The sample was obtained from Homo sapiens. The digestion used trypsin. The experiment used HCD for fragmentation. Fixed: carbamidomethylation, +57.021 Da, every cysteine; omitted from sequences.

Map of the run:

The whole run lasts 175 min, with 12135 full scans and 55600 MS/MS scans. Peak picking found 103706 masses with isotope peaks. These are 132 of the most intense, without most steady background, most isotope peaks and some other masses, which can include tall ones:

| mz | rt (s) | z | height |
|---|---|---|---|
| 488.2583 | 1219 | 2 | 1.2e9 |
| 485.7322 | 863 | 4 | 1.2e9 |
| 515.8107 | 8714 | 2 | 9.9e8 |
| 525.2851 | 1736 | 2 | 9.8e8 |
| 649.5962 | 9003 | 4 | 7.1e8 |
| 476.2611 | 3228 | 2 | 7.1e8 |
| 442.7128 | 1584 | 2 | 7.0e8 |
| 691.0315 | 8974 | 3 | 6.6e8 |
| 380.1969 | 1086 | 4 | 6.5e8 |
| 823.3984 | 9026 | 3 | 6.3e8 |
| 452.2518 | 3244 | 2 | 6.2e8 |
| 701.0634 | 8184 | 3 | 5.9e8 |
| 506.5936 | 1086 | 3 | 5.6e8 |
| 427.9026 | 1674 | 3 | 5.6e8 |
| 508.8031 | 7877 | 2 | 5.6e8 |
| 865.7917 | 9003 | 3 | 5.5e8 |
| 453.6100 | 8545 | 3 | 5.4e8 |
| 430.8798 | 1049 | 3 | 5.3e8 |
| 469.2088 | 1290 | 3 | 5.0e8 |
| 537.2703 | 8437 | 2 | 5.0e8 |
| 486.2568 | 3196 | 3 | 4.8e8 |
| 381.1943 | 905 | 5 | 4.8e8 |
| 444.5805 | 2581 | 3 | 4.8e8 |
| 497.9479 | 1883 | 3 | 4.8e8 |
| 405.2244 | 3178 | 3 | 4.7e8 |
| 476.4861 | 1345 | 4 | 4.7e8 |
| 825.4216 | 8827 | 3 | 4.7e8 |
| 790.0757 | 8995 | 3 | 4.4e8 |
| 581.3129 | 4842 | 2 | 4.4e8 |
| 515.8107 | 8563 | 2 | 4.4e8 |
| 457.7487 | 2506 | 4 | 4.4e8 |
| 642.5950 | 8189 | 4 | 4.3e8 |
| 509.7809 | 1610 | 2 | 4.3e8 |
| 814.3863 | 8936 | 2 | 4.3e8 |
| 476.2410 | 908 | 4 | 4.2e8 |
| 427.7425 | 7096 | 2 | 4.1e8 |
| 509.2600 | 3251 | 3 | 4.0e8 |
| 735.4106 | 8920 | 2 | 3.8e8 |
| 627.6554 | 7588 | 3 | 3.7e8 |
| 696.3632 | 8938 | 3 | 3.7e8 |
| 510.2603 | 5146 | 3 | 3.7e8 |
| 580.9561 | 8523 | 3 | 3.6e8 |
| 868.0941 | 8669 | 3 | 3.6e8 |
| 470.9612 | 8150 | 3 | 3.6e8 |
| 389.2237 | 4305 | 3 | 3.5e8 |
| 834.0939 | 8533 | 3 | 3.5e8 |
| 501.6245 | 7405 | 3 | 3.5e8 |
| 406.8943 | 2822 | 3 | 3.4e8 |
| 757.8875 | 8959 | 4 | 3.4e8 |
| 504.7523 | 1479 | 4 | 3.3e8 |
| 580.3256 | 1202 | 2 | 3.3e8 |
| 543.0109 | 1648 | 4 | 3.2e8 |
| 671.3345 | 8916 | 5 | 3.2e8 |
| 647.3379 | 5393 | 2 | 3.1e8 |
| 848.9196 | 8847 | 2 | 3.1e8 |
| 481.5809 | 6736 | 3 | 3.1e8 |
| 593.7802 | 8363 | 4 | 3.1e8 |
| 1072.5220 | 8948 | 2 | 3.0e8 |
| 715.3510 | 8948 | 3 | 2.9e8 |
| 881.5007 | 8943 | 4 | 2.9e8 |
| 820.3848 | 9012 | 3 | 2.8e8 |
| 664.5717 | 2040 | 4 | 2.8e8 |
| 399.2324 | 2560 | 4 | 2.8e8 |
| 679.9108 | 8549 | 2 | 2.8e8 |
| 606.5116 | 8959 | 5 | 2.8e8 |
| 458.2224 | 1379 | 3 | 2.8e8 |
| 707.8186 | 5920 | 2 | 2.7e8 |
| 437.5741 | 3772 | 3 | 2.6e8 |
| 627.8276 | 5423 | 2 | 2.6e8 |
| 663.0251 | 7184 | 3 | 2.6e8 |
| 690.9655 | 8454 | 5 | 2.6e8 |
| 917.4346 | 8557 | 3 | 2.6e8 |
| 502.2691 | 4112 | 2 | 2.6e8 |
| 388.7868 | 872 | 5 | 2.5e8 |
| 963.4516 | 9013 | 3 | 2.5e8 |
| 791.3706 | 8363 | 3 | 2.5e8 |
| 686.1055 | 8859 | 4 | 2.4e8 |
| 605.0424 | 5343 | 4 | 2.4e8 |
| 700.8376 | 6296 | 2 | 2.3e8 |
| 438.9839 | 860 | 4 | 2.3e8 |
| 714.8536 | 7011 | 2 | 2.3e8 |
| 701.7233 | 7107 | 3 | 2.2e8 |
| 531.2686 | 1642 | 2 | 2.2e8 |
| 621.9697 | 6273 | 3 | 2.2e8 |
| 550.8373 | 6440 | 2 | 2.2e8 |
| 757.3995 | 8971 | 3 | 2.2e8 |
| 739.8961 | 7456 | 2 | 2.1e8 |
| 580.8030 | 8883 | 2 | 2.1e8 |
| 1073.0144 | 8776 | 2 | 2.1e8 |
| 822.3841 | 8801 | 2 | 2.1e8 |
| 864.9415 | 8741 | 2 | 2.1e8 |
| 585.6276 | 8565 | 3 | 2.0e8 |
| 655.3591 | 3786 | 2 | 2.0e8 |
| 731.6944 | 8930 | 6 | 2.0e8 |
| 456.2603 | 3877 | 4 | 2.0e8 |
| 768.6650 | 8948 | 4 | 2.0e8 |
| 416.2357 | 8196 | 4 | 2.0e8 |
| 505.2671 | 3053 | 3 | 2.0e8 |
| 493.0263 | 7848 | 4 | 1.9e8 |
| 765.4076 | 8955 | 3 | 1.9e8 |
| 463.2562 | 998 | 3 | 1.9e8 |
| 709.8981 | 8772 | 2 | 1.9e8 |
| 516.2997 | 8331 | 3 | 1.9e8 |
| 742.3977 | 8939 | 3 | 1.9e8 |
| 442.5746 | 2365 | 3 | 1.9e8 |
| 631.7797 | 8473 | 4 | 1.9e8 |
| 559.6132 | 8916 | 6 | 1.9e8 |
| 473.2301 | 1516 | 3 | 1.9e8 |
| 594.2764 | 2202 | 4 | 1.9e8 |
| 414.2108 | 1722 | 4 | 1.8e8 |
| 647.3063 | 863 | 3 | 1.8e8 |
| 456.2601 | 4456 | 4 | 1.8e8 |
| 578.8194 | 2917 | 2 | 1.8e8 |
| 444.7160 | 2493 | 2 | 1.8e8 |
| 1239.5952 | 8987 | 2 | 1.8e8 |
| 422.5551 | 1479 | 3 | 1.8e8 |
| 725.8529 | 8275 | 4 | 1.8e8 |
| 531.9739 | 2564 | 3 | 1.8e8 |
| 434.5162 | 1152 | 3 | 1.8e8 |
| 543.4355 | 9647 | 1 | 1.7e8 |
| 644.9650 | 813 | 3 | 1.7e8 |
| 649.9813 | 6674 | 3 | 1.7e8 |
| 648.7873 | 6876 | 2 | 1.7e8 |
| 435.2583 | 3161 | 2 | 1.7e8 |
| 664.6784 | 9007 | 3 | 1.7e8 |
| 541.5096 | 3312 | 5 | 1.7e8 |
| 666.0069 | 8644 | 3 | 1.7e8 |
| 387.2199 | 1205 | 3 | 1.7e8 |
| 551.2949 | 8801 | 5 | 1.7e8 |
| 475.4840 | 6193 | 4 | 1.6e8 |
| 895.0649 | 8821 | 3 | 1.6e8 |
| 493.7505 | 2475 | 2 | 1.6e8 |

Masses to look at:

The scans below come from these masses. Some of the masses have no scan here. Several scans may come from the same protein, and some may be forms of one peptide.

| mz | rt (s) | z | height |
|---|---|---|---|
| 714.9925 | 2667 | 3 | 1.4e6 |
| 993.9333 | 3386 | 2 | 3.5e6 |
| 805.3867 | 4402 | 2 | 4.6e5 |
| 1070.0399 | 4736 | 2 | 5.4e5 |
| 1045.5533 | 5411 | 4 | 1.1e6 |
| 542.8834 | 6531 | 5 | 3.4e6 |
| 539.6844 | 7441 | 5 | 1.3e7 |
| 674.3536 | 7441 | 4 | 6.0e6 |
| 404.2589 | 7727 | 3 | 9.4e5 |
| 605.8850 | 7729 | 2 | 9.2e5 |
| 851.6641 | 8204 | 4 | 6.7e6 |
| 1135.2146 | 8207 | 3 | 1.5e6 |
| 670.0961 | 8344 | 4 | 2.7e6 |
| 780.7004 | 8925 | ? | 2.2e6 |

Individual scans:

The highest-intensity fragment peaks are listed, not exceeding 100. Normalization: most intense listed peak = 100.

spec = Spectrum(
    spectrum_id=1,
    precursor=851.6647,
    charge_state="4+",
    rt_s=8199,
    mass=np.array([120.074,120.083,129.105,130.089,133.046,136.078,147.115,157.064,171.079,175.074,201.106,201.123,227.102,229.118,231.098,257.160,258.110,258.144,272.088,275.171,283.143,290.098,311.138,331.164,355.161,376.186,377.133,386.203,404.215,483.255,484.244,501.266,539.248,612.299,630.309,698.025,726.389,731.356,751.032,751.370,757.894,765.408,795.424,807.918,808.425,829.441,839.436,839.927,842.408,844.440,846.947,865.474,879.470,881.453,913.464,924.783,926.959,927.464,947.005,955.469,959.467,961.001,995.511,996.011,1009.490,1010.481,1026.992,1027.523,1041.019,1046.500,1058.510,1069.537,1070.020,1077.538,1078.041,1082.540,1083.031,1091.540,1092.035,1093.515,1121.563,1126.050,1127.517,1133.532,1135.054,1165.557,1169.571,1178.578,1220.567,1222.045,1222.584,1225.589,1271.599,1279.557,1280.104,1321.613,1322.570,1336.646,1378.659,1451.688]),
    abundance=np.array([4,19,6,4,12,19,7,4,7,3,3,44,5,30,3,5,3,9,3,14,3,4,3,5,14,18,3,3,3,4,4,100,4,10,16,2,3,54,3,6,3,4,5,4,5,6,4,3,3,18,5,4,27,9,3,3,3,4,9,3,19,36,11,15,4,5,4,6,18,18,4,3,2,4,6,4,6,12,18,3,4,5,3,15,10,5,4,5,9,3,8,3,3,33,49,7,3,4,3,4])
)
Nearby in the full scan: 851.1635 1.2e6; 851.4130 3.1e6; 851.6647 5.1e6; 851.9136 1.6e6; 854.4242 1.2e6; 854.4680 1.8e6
Top hit: DLFYVSRPPLARSSPAYCTSSSDITEPEQK as its M+2 isotope
Reliability: 0.99
Close rivals: -
Ion assignments: a2 201.123; internal EP 227.102; b2 229.118; internal TE 231.098; y2-H2O 257.160; internal EQ 258.110; y2-NH3 258.144; internal SSD-H2O 272.088; y2 275.171; internal FY-CO 283.143; internal SSD 290.098; internal FY 311.138; internal PEQ 355.161; b3 376.186; y3-H2O 386.203; y3 404.215; y4-H2O 483.255; y4-NH3 484.244; y4 501.266; b4 539.248; y5-H2O 612.299; y5 630.309; y6 731.356; b14²⁺ 795.424; y7 844.440; b16²⁺ 879.470; b7 881.453; b25³⁺ 924.783; y8 959.467; b17²⁺ 961.001; y27³⁺ 1009.490; b18²⁺ 1041.019; y9 1046.500; y28³⁺ 1058.510; b19-H2O²⁺ 1082.540; b19-NH3²⁺ 1083.031; b19²⁺ 1091.540; b19²⁺ iso1 1092.035; b20-H2O²⁺ 1126.050; y10 1133.532; b20²⁺ 1135.054; b21-H2O²⁺ 1169.571; b21²⁺ 1178.578; y11 1220.567; y12 1321.613

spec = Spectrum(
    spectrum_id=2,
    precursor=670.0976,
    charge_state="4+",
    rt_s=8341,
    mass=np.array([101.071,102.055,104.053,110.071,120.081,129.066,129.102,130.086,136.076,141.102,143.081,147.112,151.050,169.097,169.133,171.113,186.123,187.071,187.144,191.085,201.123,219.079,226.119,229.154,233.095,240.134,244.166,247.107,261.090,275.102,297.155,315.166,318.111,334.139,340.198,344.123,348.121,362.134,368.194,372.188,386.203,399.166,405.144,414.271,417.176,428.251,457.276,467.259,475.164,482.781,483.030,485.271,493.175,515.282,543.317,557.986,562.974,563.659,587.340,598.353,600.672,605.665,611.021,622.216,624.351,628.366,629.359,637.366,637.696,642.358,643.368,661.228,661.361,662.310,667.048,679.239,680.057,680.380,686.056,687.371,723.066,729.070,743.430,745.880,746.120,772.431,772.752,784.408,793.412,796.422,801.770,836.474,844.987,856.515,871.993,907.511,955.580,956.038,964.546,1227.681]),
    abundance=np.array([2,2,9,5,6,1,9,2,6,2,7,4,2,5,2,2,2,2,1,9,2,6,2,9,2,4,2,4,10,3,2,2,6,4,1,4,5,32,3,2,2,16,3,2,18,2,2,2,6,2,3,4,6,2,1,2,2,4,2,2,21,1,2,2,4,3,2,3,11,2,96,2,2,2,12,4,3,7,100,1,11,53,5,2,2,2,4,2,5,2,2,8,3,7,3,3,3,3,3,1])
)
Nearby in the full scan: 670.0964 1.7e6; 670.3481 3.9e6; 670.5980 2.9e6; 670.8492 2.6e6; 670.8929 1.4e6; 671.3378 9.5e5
Top hit: [-17.0265]-QYSMEGAPAAPFRPSQGFLSRRLK
Reliability: 0.90
Close rivals: -
Ion assignments: Imm-Q 101.071; Imm-E 102.055; Imm-M 104.053; Imm-F 120.081; internal GA 129.066; y1-H2O 129.102; y1-NH3 130.086; Imm-Y 136.076; internal AP-CO 141.102; internal AA 143.081; y1 147.112; internal AP 169.097; internal EG 187.071; internal SM-CO 191.085; internal LS 201.123; internal SM 219.079; internal GAP 226.119; internal ME-CO 233.095; internal APA 240.134; a2 247.107; internal ME 261.090; b2 275.102; internal GAPA 297.155; internal MEG 318.111; a3 334.139; b3-H2O 344.123; internal SME 348.121; b3 362.134; internal SMEG 405.144; b4-H2O 475.164; b4 493.175; y14³⁺ 563.659; y15³⁺ 587.340; y16³⁺ 611.021; b5 622.216; y17³⁺ 643.368; b6-H2O 661.228; y18³⁺ 667.048; b6 679.239; y19³⁺ 686.056; y20³⁺ 729.070; y21³⁺ 772.752; y14-NH3²⁺ 836.474; y14²⁺ 844.987; y15-NH3²⁺ 871.993; y16-NH3²⁺ 907.511; y17-NH3²⁺ 956.038; y17²⁺ 964.546
Probable co-eluting peptide: LGGSAVISLEGKPL (2+), giving b2 171.113; y2 229.154; b4 315.166; b5 386.203; y4 414.271; b6 485.271; b7 598.353; y7 743.430; y8 856.515; y9 955.580

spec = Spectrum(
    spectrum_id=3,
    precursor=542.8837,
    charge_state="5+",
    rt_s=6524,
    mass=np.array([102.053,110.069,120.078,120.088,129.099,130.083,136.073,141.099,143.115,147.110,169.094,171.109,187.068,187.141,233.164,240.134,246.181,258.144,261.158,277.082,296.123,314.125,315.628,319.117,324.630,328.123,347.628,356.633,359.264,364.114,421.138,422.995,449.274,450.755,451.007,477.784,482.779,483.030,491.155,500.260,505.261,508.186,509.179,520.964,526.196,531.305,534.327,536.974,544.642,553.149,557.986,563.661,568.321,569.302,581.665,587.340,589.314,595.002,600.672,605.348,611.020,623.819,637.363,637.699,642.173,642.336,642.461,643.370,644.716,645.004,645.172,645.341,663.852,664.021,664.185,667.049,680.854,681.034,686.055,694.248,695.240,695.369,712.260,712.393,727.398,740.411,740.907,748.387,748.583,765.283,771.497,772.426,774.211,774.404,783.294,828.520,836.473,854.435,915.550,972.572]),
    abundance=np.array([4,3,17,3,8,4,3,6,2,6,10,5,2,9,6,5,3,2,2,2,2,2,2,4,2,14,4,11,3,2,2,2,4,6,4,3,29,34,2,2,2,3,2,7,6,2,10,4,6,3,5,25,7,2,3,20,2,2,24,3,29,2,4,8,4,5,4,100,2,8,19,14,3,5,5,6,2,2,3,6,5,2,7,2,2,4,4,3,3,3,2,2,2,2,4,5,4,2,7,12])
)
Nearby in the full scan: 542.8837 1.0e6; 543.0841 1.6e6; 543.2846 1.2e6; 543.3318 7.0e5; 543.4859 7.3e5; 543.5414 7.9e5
Compared with scan 2, this peptide measures about 33.02 Da heavier. The peaks in common include that scan's y14³⁺, y15³⁺, y16³⁺, y17³⁺, y18³⁺ and y19³⁺. Moved by the same mass: that scan's b4 to 526.196, b6 to 712.260.
Top hit: QYSM[+15.9949]EGAPAAPFRPSQGFLSRRLK
Reliability: 0.90
Close rivals: -
Ion assignments: internal APA 240.134; internal SM[+15.9949]EG 421.138; b4-H2O 508.186; b4 526.196; y13³⁺ 531.305; y14³⁺ 563.661; y15³⁺ 587.340; y16³⁺ 611.020; y17³⁺ 643.370; y18³⁺ 667.049; y19³⁺ 686.055; b6-H2O 694.248; b6-NH3 695.240; b6 712.260; b7-H2O 765.283; b7 783.294; y14-NH3²⁺ 836.473

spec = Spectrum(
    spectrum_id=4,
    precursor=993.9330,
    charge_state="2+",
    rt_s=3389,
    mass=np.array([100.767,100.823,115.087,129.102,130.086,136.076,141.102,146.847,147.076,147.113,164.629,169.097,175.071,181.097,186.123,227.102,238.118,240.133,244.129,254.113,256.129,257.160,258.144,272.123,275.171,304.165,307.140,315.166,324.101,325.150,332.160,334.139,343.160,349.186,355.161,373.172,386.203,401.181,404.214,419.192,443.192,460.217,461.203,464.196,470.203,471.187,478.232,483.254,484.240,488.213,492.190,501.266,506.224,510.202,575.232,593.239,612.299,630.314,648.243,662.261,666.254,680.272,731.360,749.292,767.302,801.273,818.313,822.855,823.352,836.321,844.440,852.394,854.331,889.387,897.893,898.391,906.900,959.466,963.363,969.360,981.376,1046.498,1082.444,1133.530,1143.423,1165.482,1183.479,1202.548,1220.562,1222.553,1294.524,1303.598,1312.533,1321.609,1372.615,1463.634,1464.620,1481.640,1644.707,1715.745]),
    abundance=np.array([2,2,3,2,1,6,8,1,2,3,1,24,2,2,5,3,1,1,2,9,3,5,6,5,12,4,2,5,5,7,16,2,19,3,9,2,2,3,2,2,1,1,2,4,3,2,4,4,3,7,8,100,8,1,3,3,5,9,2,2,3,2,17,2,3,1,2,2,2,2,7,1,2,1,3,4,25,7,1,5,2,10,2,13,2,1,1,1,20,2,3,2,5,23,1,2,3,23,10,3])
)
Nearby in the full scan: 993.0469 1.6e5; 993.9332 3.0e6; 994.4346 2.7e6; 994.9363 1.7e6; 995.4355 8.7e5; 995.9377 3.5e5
Top hit: SSPAYCTSSSDITEPEQK
Reliability: 0.99
Close rivals: -
Ion assignments: y1-H2O 129.102; y1-NH3 130.086; Imm-Y 136.076; internal PA-CO 141.102; a2 147.076; y1 147.113; internal PA 169.097; b2 175.071; internal EP 227.102; internal SPA-H2O 238.118; a3 244.129; b3-H2O 254.113; internal SPA 256.129; y2-H2O 257.160; y2-NH3 258.144; b3 272.123; y2 275.171; a4 315.166; internal YC 324.101; b4-H2O 325.150; internal PAY 332.160; b4 343.160; internal PEQ 355.161; y3-H2O 386.203; y3 404.214; internal SPAY 419.192; a5 478.232; y4-H2O 483.254; y4-NH3 484.240; b5-H2O 488.213; internal PAYC 492.190; y4 501.266; b5 506.224; internal PAYCT 593.239; y5-H2O 612.299; y5 630.314; b6-H2O 648.243; b6 666.254; internal PAYCTS 680.272; y6 731.360; b7-H2O 749.292; b7 767.302; y14²⁺ 822.855; y14²⁺ iso1 823.352; b8-H2O 836.321; y7 844.440; b8 854.331; y16-H2O²⁺ 897.893; y16-NH3²⁺ 898.391; y16²⁺ 906.900; y8 959.466; y9 1046.498; y10 1133.530; b11 1143.423; y11-H2O 1202.548; y11 1220.562; y12-H2O 1303.598; y12 1321.609; y13-H2O 1463.634; y13-NH3 1464.620; y13 1481.640; y14 1644.707; y15 1715.745

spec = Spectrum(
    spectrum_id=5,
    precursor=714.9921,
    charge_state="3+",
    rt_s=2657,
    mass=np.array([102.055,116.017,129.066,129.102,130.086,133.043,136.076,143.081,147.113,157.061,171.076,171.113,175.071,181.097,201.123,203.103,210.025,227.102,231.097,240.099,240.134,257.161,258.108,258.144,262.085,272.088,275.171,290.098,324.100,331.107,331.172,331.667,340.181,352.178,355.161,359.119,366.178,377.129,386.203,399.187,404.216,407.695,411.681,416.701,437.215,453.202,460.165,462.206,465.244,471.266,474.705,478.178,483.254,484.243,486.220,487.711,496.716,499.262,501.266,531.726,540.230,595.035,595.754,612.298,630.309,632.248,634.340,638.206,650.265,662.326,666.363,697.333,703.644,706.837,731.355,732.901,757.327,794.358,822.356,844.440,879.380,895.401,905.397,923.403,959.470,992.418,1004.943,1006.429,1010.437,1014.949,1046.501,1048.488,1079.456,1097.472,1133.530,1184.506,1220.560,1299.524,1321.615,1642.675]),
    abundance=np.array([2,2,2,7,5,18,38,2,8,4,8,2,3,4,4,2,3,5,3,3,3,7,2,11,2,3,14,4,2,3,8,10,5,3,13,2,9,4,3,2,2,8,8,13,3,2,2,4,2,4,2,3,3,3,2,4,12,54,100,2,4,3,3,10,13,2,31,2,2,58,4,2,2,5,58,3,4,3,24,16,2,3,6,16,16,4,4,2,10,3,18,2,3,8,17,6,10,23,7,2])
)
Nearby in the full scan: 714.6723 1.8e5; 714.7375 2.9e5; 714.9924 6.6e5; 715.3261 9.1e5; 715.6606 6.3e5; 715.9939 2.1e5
Against scan 4, the neutral mass is about 156.10 Da heavier. Recurring here: that scan's y5, y6, y7, y8, y9, y10, y11 and y12. Moved by the same mass: scan 4's b2 to 331.172 (b3 here), b4 to 499.262 (b5 here), b5 to 662.326 (b6 here), b6 to 822.356 (b7 here), b7 to 923.403 (b8 here).
Top hit: RSSPAYCTSSSDITEPEQK
Reliability: 0.99
Close rivals: -
Ion assignments: Imm-E 102.055; y1-H2O 129.102; y1-NH3 130.086; Imm-C(cam) 133.043; Imm-Y 136.076; y1 147.113; internal SS-H2O 157.061; internal SS 175.071; internal TE-CO 203.103; internal EP 227.102; internal TE 231.097; internal EQ-H2O 240.099; y2-H2O 257.161; internal EQ 258.108; y2-NH3 258.144; internal CT 262.085; internal SSD-H2O 272.088; y2 275.171; internal SSD 290.098; internal YC 324.100; b3 331.172; b6²⁺ 331.667; internal PEQ 355.161; y6²⁺ 366.178; internal SSSD 377.129; y3-H2O 386.203; y3 404.216; b7²⁺ 411.681; b8-H2O²⁺ 453.202; b8²⁺ 462.206; a5 471.266; y4-H2O 483.254; y4-NH3 484.243; b9-H2O²⁺ 496.716; b5 499.262; y4 501.266; b10-H2O²⁺ 540.230; y5-H2O 612.298; y5 630.309; b12²⁺ 650.265; b6 662.326; y6 731.355; b14²⁺ 757.327; a7 794.358; b7 822.356; y7 844.440; b8-H2O 905.397; b8 923.403; y8 959.470; b9-H2O 992.418; b9 1010.437; y9 1046.501; b10-H2O 1079.456; b10 1097.472; y10 1133.530; b11 1184.506; y11 1220.560; b12 1299.524; y12 1321.615

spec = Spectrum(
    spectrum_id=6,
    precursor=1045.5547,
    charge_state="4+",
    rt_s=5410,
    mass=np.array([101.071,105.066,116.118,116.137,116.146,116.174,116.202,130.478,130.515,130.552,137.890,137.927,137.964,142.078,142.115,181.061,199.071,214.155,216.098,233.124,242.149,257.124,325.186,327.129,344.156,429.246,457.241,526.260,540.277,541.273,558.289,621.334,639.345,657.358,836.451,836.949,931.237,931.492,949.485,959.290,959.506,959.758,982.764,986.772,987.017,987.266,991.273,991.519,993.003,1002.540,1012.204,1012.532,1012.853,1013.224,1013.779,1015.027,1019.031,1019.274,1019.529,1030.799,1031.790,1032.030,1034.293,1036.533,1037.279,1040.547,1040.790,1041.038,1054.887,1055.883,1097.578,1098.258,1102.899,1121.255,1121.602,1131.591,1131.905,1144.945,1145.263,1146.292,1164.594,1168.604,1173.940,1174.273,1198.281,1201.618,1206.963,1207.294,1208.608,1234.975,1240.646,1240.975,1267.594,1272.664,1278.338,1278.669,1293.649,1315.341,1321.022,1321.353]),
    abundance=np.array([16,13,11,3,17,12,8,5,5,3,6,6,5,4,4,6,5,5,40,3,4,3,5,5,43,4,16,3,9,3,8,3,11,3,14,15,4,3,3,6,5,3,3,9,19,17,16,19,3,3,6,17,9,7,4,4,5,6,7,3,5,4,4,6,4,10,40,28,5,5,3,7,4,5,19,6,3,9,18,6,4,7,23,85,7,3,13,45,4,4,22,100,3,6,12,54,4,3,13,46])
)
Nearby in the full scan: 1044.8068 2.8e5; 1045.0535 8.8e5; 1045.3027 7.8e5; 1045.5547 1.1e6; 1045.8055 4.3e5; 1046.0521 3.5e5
Top hit: SQQLTVSAAQKPRPSSGNLLQSPEPSYGPARPRQQSLSK as its M+3 isotope
Reliability: 0.85
Close rivals: -
Ion assignments: Imm-Q 101.071; b2-NH3 199.071; b2 216.098; b3-NH3 327.129; b3 344.156; a4 429.246; b4 457.241; b5-H2O 540.277; b5 558.289; b6-H2O 639.345; b6 657.358; y15²⁺ 836.451; y15²⁺ iso1 836.949; y17²⁺ 949.485; y18²⁺ 993.003; y28³⁺ 1012.204; y28³⁺ iso1 1012.532; p-NH3⁴⁺ 1040.547; p-NH3⁴⁺ iso1 1040.790; p-NH3⁴⁺ iso2 1041.038; y29³⁺ 1054.887; y30³⁺ 1097.578; y31³⁺ 1121.255; b22-NH3²⁺ 1131.591; y32³⁺ 1144.945; y33³⁺ 1173.940; y33³⁺ iso1 1174.273; y34³⁺ 1206.963; y34³⁺ iso1 1207.294; y35³⁺ 1240.646; y35³⁺ iso1 1240.975; y36³⁺ 1278.338; y36³⁺ iso1 1278.669; y37³⁺ 1321.022; y37³⁺ iso1 1321.353

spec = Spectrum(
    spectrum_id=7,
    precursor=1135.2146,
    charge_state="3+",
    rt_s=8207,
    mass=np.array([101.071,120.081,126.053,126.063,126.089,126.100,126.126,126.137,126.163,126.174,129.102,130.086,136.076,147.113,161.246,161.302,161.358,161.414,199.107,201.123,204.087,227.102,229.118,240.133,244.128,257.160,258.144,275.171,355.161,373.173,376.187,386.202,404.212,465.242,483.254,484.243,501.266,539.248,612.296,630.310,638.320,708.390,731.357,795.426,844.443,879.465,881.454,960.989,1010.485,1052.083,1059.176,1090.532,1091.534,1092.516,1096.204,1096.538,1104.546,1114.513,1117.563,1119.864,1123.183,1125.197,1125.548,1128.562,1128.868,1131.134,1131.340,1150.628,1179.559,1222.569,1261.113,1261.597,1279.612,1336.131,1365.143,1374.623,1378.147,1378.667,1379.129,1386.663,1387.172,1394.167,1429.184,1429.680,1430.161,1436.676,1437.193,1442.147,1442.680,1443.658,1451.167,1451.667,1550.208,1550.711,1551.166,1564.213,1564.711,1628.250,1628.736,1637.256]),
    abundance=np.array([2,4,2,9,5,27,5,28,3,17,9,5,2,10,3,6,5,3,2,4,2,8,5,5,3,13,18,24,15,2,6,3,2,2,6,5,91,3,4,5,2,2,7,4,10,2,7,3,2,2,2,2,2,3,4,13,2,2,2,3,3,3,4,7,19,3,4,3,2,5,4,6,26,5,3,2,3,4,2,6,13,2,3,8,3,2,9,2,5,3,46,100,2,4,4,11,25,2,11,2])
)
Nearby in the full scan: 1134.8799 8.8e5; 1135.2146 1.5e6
Top hit: DLFYVSRPPLARSSPAYCTSSSDITEPEQK as its M+2 isotope
Reliability: 0.99
Close rivals: -
Ion assignments: Imm-Q 101.071; Imm-F 120.081; y1-H2O 129.102; y1-NH3 130.086; Imm-Y 136.076; y1 147.113; internal EP-CO 199.107; a2 201.123; internal EP 227.102; b2 229.118; y2-H2O 257.160; y2-NH3 258.144; y2 275.171; internal PEQ 355.161; b3 376.187; y3-H2O 386.202; y3 404.212; y4-H2O 483.254; y4-NH3 484.243; y4 501.266; b4 539.248; y5-H2O 612.296; y5 630.310; b5 638.320; b12²⁺ 708.390; y6 731.357; b14²⁺ 795.426; y7 844.443; b16²⁺ 879.465; b7 881.454; b17²⁺ 960.989; b19²⁺ 1091.534; y29³⁺ 1096.204; y29³⁺ iso1 1096.538; p-H2O³⁺ 1128.562; p-NH3³⁺ 1128.868; y23²⁺ 1261.113; b23²⁺ 1279.612; b24²⁺ 1336.131; b25-NH3²⁺ 1378.147; b25²⁺ 1386.663; b25²⁺ iso1 1387.172; b26-NH3²⁺ 1442.680; b26²⁺ 1451.167; b26²⁺ iso1 1451.667; b28²⁺ 1564.213; b28²⁺ iso1 1564.711; b29²⁺ 1628.250

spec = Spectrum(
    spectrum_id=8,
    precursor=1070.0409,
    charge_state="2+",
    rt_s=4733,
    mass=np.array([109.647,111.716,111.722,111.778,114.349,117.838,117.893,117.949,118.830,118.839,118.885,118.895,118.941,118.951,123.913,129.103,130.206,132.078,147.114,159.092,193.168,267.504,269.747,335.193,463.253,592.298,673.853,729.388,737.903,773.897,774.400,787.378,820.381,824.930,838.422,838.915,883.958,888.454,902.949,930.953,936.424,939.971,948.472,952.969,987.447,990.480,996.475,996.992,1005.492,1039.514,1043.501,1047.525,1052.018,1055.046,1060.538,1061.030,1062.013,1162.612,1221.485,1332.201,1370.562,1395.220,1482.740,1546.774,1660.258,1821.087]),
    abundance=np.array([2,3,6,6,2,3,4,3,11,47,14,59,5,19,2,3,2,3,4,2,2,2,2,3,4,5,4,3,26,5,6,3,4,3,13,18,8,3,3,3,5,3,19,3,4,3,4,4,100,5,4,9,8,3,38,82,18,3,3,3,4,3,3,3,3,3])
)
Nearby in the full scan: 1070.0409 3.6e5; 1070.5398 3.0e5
Top hit: LEEYERRLLSQEEQTSK as its M+1 isotope
Reliability: 0.99
Close rivals: -
Ion assignments: y1-H2O 129.103; y1 147.114; y3 335.193; y4 463.253; y5 592.298; y12-NH3²⁺ 729.388; y12²⁺ 737.903; b12²⁺ 773.897; b12²⁺ iso1 774.400; b6 820.381; b13²⁺ 838.422; y14²⁺ 883.958; y8 936.424; y15-NH3²⁺ 939.971; y15²⁺ 948.472; b15²⁺ 952.969; b16²⁺ 996.475; p-H2O²⁺ 1060.538; p-NH3²⁺ 1061.030; y10 1162.612; b12 1546.774

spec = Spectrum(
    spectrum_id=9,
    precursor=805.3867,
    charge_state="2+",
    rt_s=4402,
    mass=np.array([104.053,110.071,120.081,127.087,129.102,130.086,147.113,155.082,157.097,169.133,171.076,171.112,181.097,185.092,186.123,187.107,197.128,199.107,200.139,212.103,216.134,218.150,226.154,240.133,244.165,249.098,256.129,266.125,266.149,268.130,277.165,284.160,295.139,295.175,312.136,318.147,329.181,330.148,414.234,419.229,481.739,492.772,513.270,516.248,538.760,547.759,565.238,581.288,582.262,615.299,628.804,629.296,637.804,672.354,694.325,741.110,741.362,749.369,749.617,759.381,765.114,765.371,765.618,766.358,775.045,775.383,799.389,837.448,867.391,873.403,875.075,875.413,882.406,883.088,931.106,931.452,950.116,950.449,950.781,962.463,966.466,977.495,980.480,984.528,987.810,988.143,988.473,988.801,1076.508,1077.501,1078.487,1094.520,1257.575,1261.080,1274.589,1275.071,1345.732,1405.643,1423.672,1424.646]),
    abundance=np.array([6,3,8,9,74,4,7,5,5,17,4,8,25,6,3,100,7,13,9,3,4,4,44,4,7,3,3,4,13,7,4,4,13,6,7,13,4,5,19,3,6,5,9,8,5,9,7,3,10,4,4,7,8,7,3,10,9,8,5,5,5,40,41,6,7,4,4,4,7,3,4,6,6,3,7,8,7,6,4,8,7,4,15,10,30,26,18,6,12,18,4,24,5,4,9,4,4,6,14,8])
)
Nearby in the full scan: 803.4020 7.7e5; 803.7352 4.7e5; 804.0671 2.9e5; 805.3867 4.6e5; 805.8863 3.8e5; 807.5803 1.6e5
Top hit: QHSQTPSTLNPTMPA
Reliability: 0.99
Close rivals: -
Ion assignments: Imm-M 104.053; Imm-H 110.071; y2 187.107; b2-NH3 249.098; b2 266.125; internal PTM-H2O 312.136; y3 318.147; internal TLN 329.181; internal PTM 330.148; b9-H2O²⁺ 481.739; internal PSTLN 513.270; y5 516.248; b10-H2O²⁺ 538.760; b10²⁺ 547.759; b5-NH3 565.238; b5 582.262; b12-H2O²⁺ 637.804; y14²⁺ 741.362; b7 766.358; b8 867.391; y9 931.452; b9-H2O 962.463; b9 980.480; b10-H2O 1076.508; b10-NH3 1077.501; b10 1094.520; b12-H2O 1274.589; b13-H2O 1405.643; b13 1423.672

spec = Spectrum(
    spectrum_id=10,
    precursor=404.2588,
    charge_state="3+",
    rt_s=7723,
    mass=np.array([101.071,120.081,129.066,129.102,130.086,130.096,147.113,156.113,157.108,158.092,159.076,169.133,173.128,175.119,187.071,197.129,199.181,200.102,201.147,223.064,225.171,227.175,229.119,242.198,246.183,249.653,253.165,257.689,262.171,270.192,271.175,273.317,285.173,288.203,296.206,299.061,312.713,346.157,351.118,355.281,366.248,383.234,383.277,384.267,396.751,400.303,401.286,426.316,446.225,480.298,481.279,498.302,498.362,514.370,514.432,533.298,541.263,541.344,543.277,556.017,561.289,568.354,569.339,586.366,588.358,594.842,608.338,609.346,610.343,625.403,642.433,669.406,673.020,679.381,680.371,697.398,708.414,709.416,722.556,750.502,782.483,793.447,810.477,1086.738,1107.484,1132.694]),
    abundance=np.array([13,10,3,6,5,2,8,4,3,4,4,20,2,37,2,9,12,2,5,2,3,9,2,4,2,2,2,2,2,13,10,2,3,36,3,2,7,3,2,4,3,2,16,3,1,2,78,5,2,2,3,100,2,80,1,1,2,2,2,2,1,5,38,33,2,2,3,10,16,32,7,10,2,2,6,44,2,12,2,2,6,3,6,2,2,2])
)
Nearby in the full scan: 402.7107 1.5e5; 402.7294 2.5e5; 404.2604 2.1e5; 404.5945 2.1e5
Top hit: RLLDAQLLIR
Reliability: 0.99
Close rivals: -
Ion assignments: Imm-Q 101.071; y1-H2O 157.108; y1-NH3 158.092; internal DA-CO 159.076; y1 175.119; internal DA 187.071; internal LL-CO 199.181; internal AQ 200.102; y3²⁺ 201.147; internal LL 227.175; internal LD 229.119; a2 242.198; b4²⁺ 249.653; b2-NH3 253.165; y4²⁺ 257.689; b2 270.192; y2-NH3 271.175; b5²⁺ 285.173; y2 288.203; a3 355.281; b3-NH3 366.248; b3 383.277; y3 401.286; b4-NH3 481.279; b4 498.302; y4 514.370; a5 541.344; b5 569.339; y5-NH3 625.403; y5 642.433; a6 669.406; b6-H2O 679.381; b6-NH3 680.371; b6 697.398; a7 782.483; b7 810.477

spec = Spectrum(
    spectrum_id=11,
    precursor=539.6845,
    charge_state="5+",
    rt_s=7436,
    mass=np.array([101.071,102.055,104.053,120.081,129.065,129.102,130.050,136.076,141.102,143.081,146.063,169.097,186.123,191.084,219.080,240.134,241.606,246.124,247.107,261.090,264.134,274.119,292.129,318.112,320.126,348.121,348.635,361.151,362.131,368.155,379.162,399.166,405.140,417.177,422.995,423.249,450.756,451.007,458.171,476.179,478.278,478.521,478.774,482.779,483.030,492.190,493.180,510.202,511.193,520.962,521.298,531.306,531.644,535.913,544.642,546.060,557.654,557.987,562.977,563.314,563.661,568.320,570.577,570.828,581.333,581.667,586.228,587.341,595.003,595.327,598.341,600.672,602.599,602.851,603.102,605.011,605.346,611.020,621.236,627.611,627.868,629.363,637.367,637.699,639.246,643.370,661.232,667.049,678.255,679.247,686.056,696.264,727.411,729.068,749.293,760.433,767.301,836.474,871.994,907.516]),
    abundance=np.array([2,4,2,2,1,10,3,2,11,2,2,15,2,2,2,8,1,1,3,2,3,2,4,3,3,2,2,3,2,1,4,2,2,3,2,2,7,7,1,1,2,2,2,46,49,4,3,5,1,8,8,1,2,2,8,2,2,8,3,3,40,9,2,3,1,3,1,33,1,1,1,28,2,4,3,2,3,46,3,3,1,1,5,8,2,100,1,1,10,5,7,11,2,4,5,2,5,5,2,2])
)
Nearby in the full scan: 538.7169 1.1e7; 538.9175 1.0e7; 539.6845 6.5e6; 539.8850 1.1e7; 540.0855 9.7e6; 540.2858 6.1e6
Against scan 3, this peptide measures about 16.00 Da lighter. The peaks in common include that scan's y13³⁺, y14³⁺, y15³⁺, y16³⁺, y17³⁺, y18³⁺ and y19³⁺. Moved by the same mass: scan 3's b4 to 510.202, b6 to 696.264, b7 to 767.301.
Top hit: QYSMEGAPAAPFRPSQGFLSRRLK
Reliability: 0.90
Close rivals: -
Ion assignments: a1 101.071; Imm-E 102.055; Imm-M 104.053; Imm-F 120.081; internal GA 129.065; y1-H2O 129.102; Imm-Y 136.076; internal AP-CO 141.102; internal AA 143.081; internal AP 169.097; internal SM-CO 191.084; internal SM 219.080; internal APA 240.134; internal ME 261.090; a2 264.134; b2-H2O 274.119; b2 292.129; internal MEG 318.112; internal SME 348.121; b3-H2O 361.151; b3-NH3 362.131; b3 379.162; b4-H2O 492.190; b4-NH3 493.180; b4 510.202; y13³⁺ 531.306; y13³⁺ iso1 531.644; y14³⁺ 563.661; y15³⁺ 587.341; y16³⁺ 611.020; b5-H2O 621.236; b5 639.246; y17³⁺ 643.370; y18³⁺ 667.049; b6-H2O 678.255; y19³⁺ 686.056; b6 696.264; y20³⁺ 729.068; b7-H2O 749.293; b7 767.301; y14-NH3²⁺ 836.474; y15-NH3²⁺ 871.994; y16-NH3²⁺ 907.516

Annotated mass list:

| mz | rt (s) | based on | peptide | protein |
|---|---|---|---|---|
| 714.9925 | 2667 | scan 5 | RSSPAYCTSSSDITEPEQK | SYNGAP1 |
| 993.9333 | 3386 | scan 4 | SSPAYCTSSSDITEPEQK | SYNGAP1 |
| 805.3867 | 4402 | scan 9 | QHSQTPSTLNPTMPA | SYNGAP1 |
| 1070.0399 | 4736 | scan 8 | LEEYERRLLSQEEQTSK as its M+1 isotope | SYNGAP1 |
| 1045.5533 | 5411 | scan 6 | SQQLTVSAAQKPRPSSGNLLQSPEPSYGPARPRQQSLSK as its M+3 isotope | SYNGAP1 |
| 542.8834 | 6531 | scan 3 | QYSM[+15.9949]EGAPAAPFRPSQGFLSRRLK | SYNGAP1 |
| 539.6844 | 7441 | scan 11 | QYSMEGAPAAPFRPSQGFLSRRLK | SYNGAP1 |
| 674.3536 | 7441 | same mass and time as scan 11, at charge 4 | QYSMEGAPAAPFRPSQGFLSRRLK | SYNGAP1 |
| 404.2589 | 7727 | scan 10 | RLLDAQLLIR | a variant or close relative of SYNGAP1 |
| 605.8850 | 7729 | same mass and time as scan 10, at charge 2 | RLLDAQLLIR | a variant or close relative of SYNGAP1 |
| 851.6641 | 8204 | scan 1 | DLFYVSRPPLARSSPAYCTSSSDITEPEQK as its M+2 isotope | SYNGAP1 |
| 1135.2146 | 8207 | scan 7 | DLFYVSRPPLARSSPAYCTSSSDITEPEQK as its M+2 isotope | SYNGAP1 |
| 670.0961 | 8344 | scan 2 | [-17.0265]-QYSMEGAPAAPFRPSQGFLSRRLK | SYNGAP1 |
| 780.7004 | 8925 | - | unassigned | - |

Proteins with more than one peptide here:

- Scans 1, 2, 3, 4, 5, 6, 7, 8, 9, 10 and 11: 8 peptides of Ras/Rap GTPase-activating protein SynGAP (SYNGAP1, Q96PV0) or of its close relatives.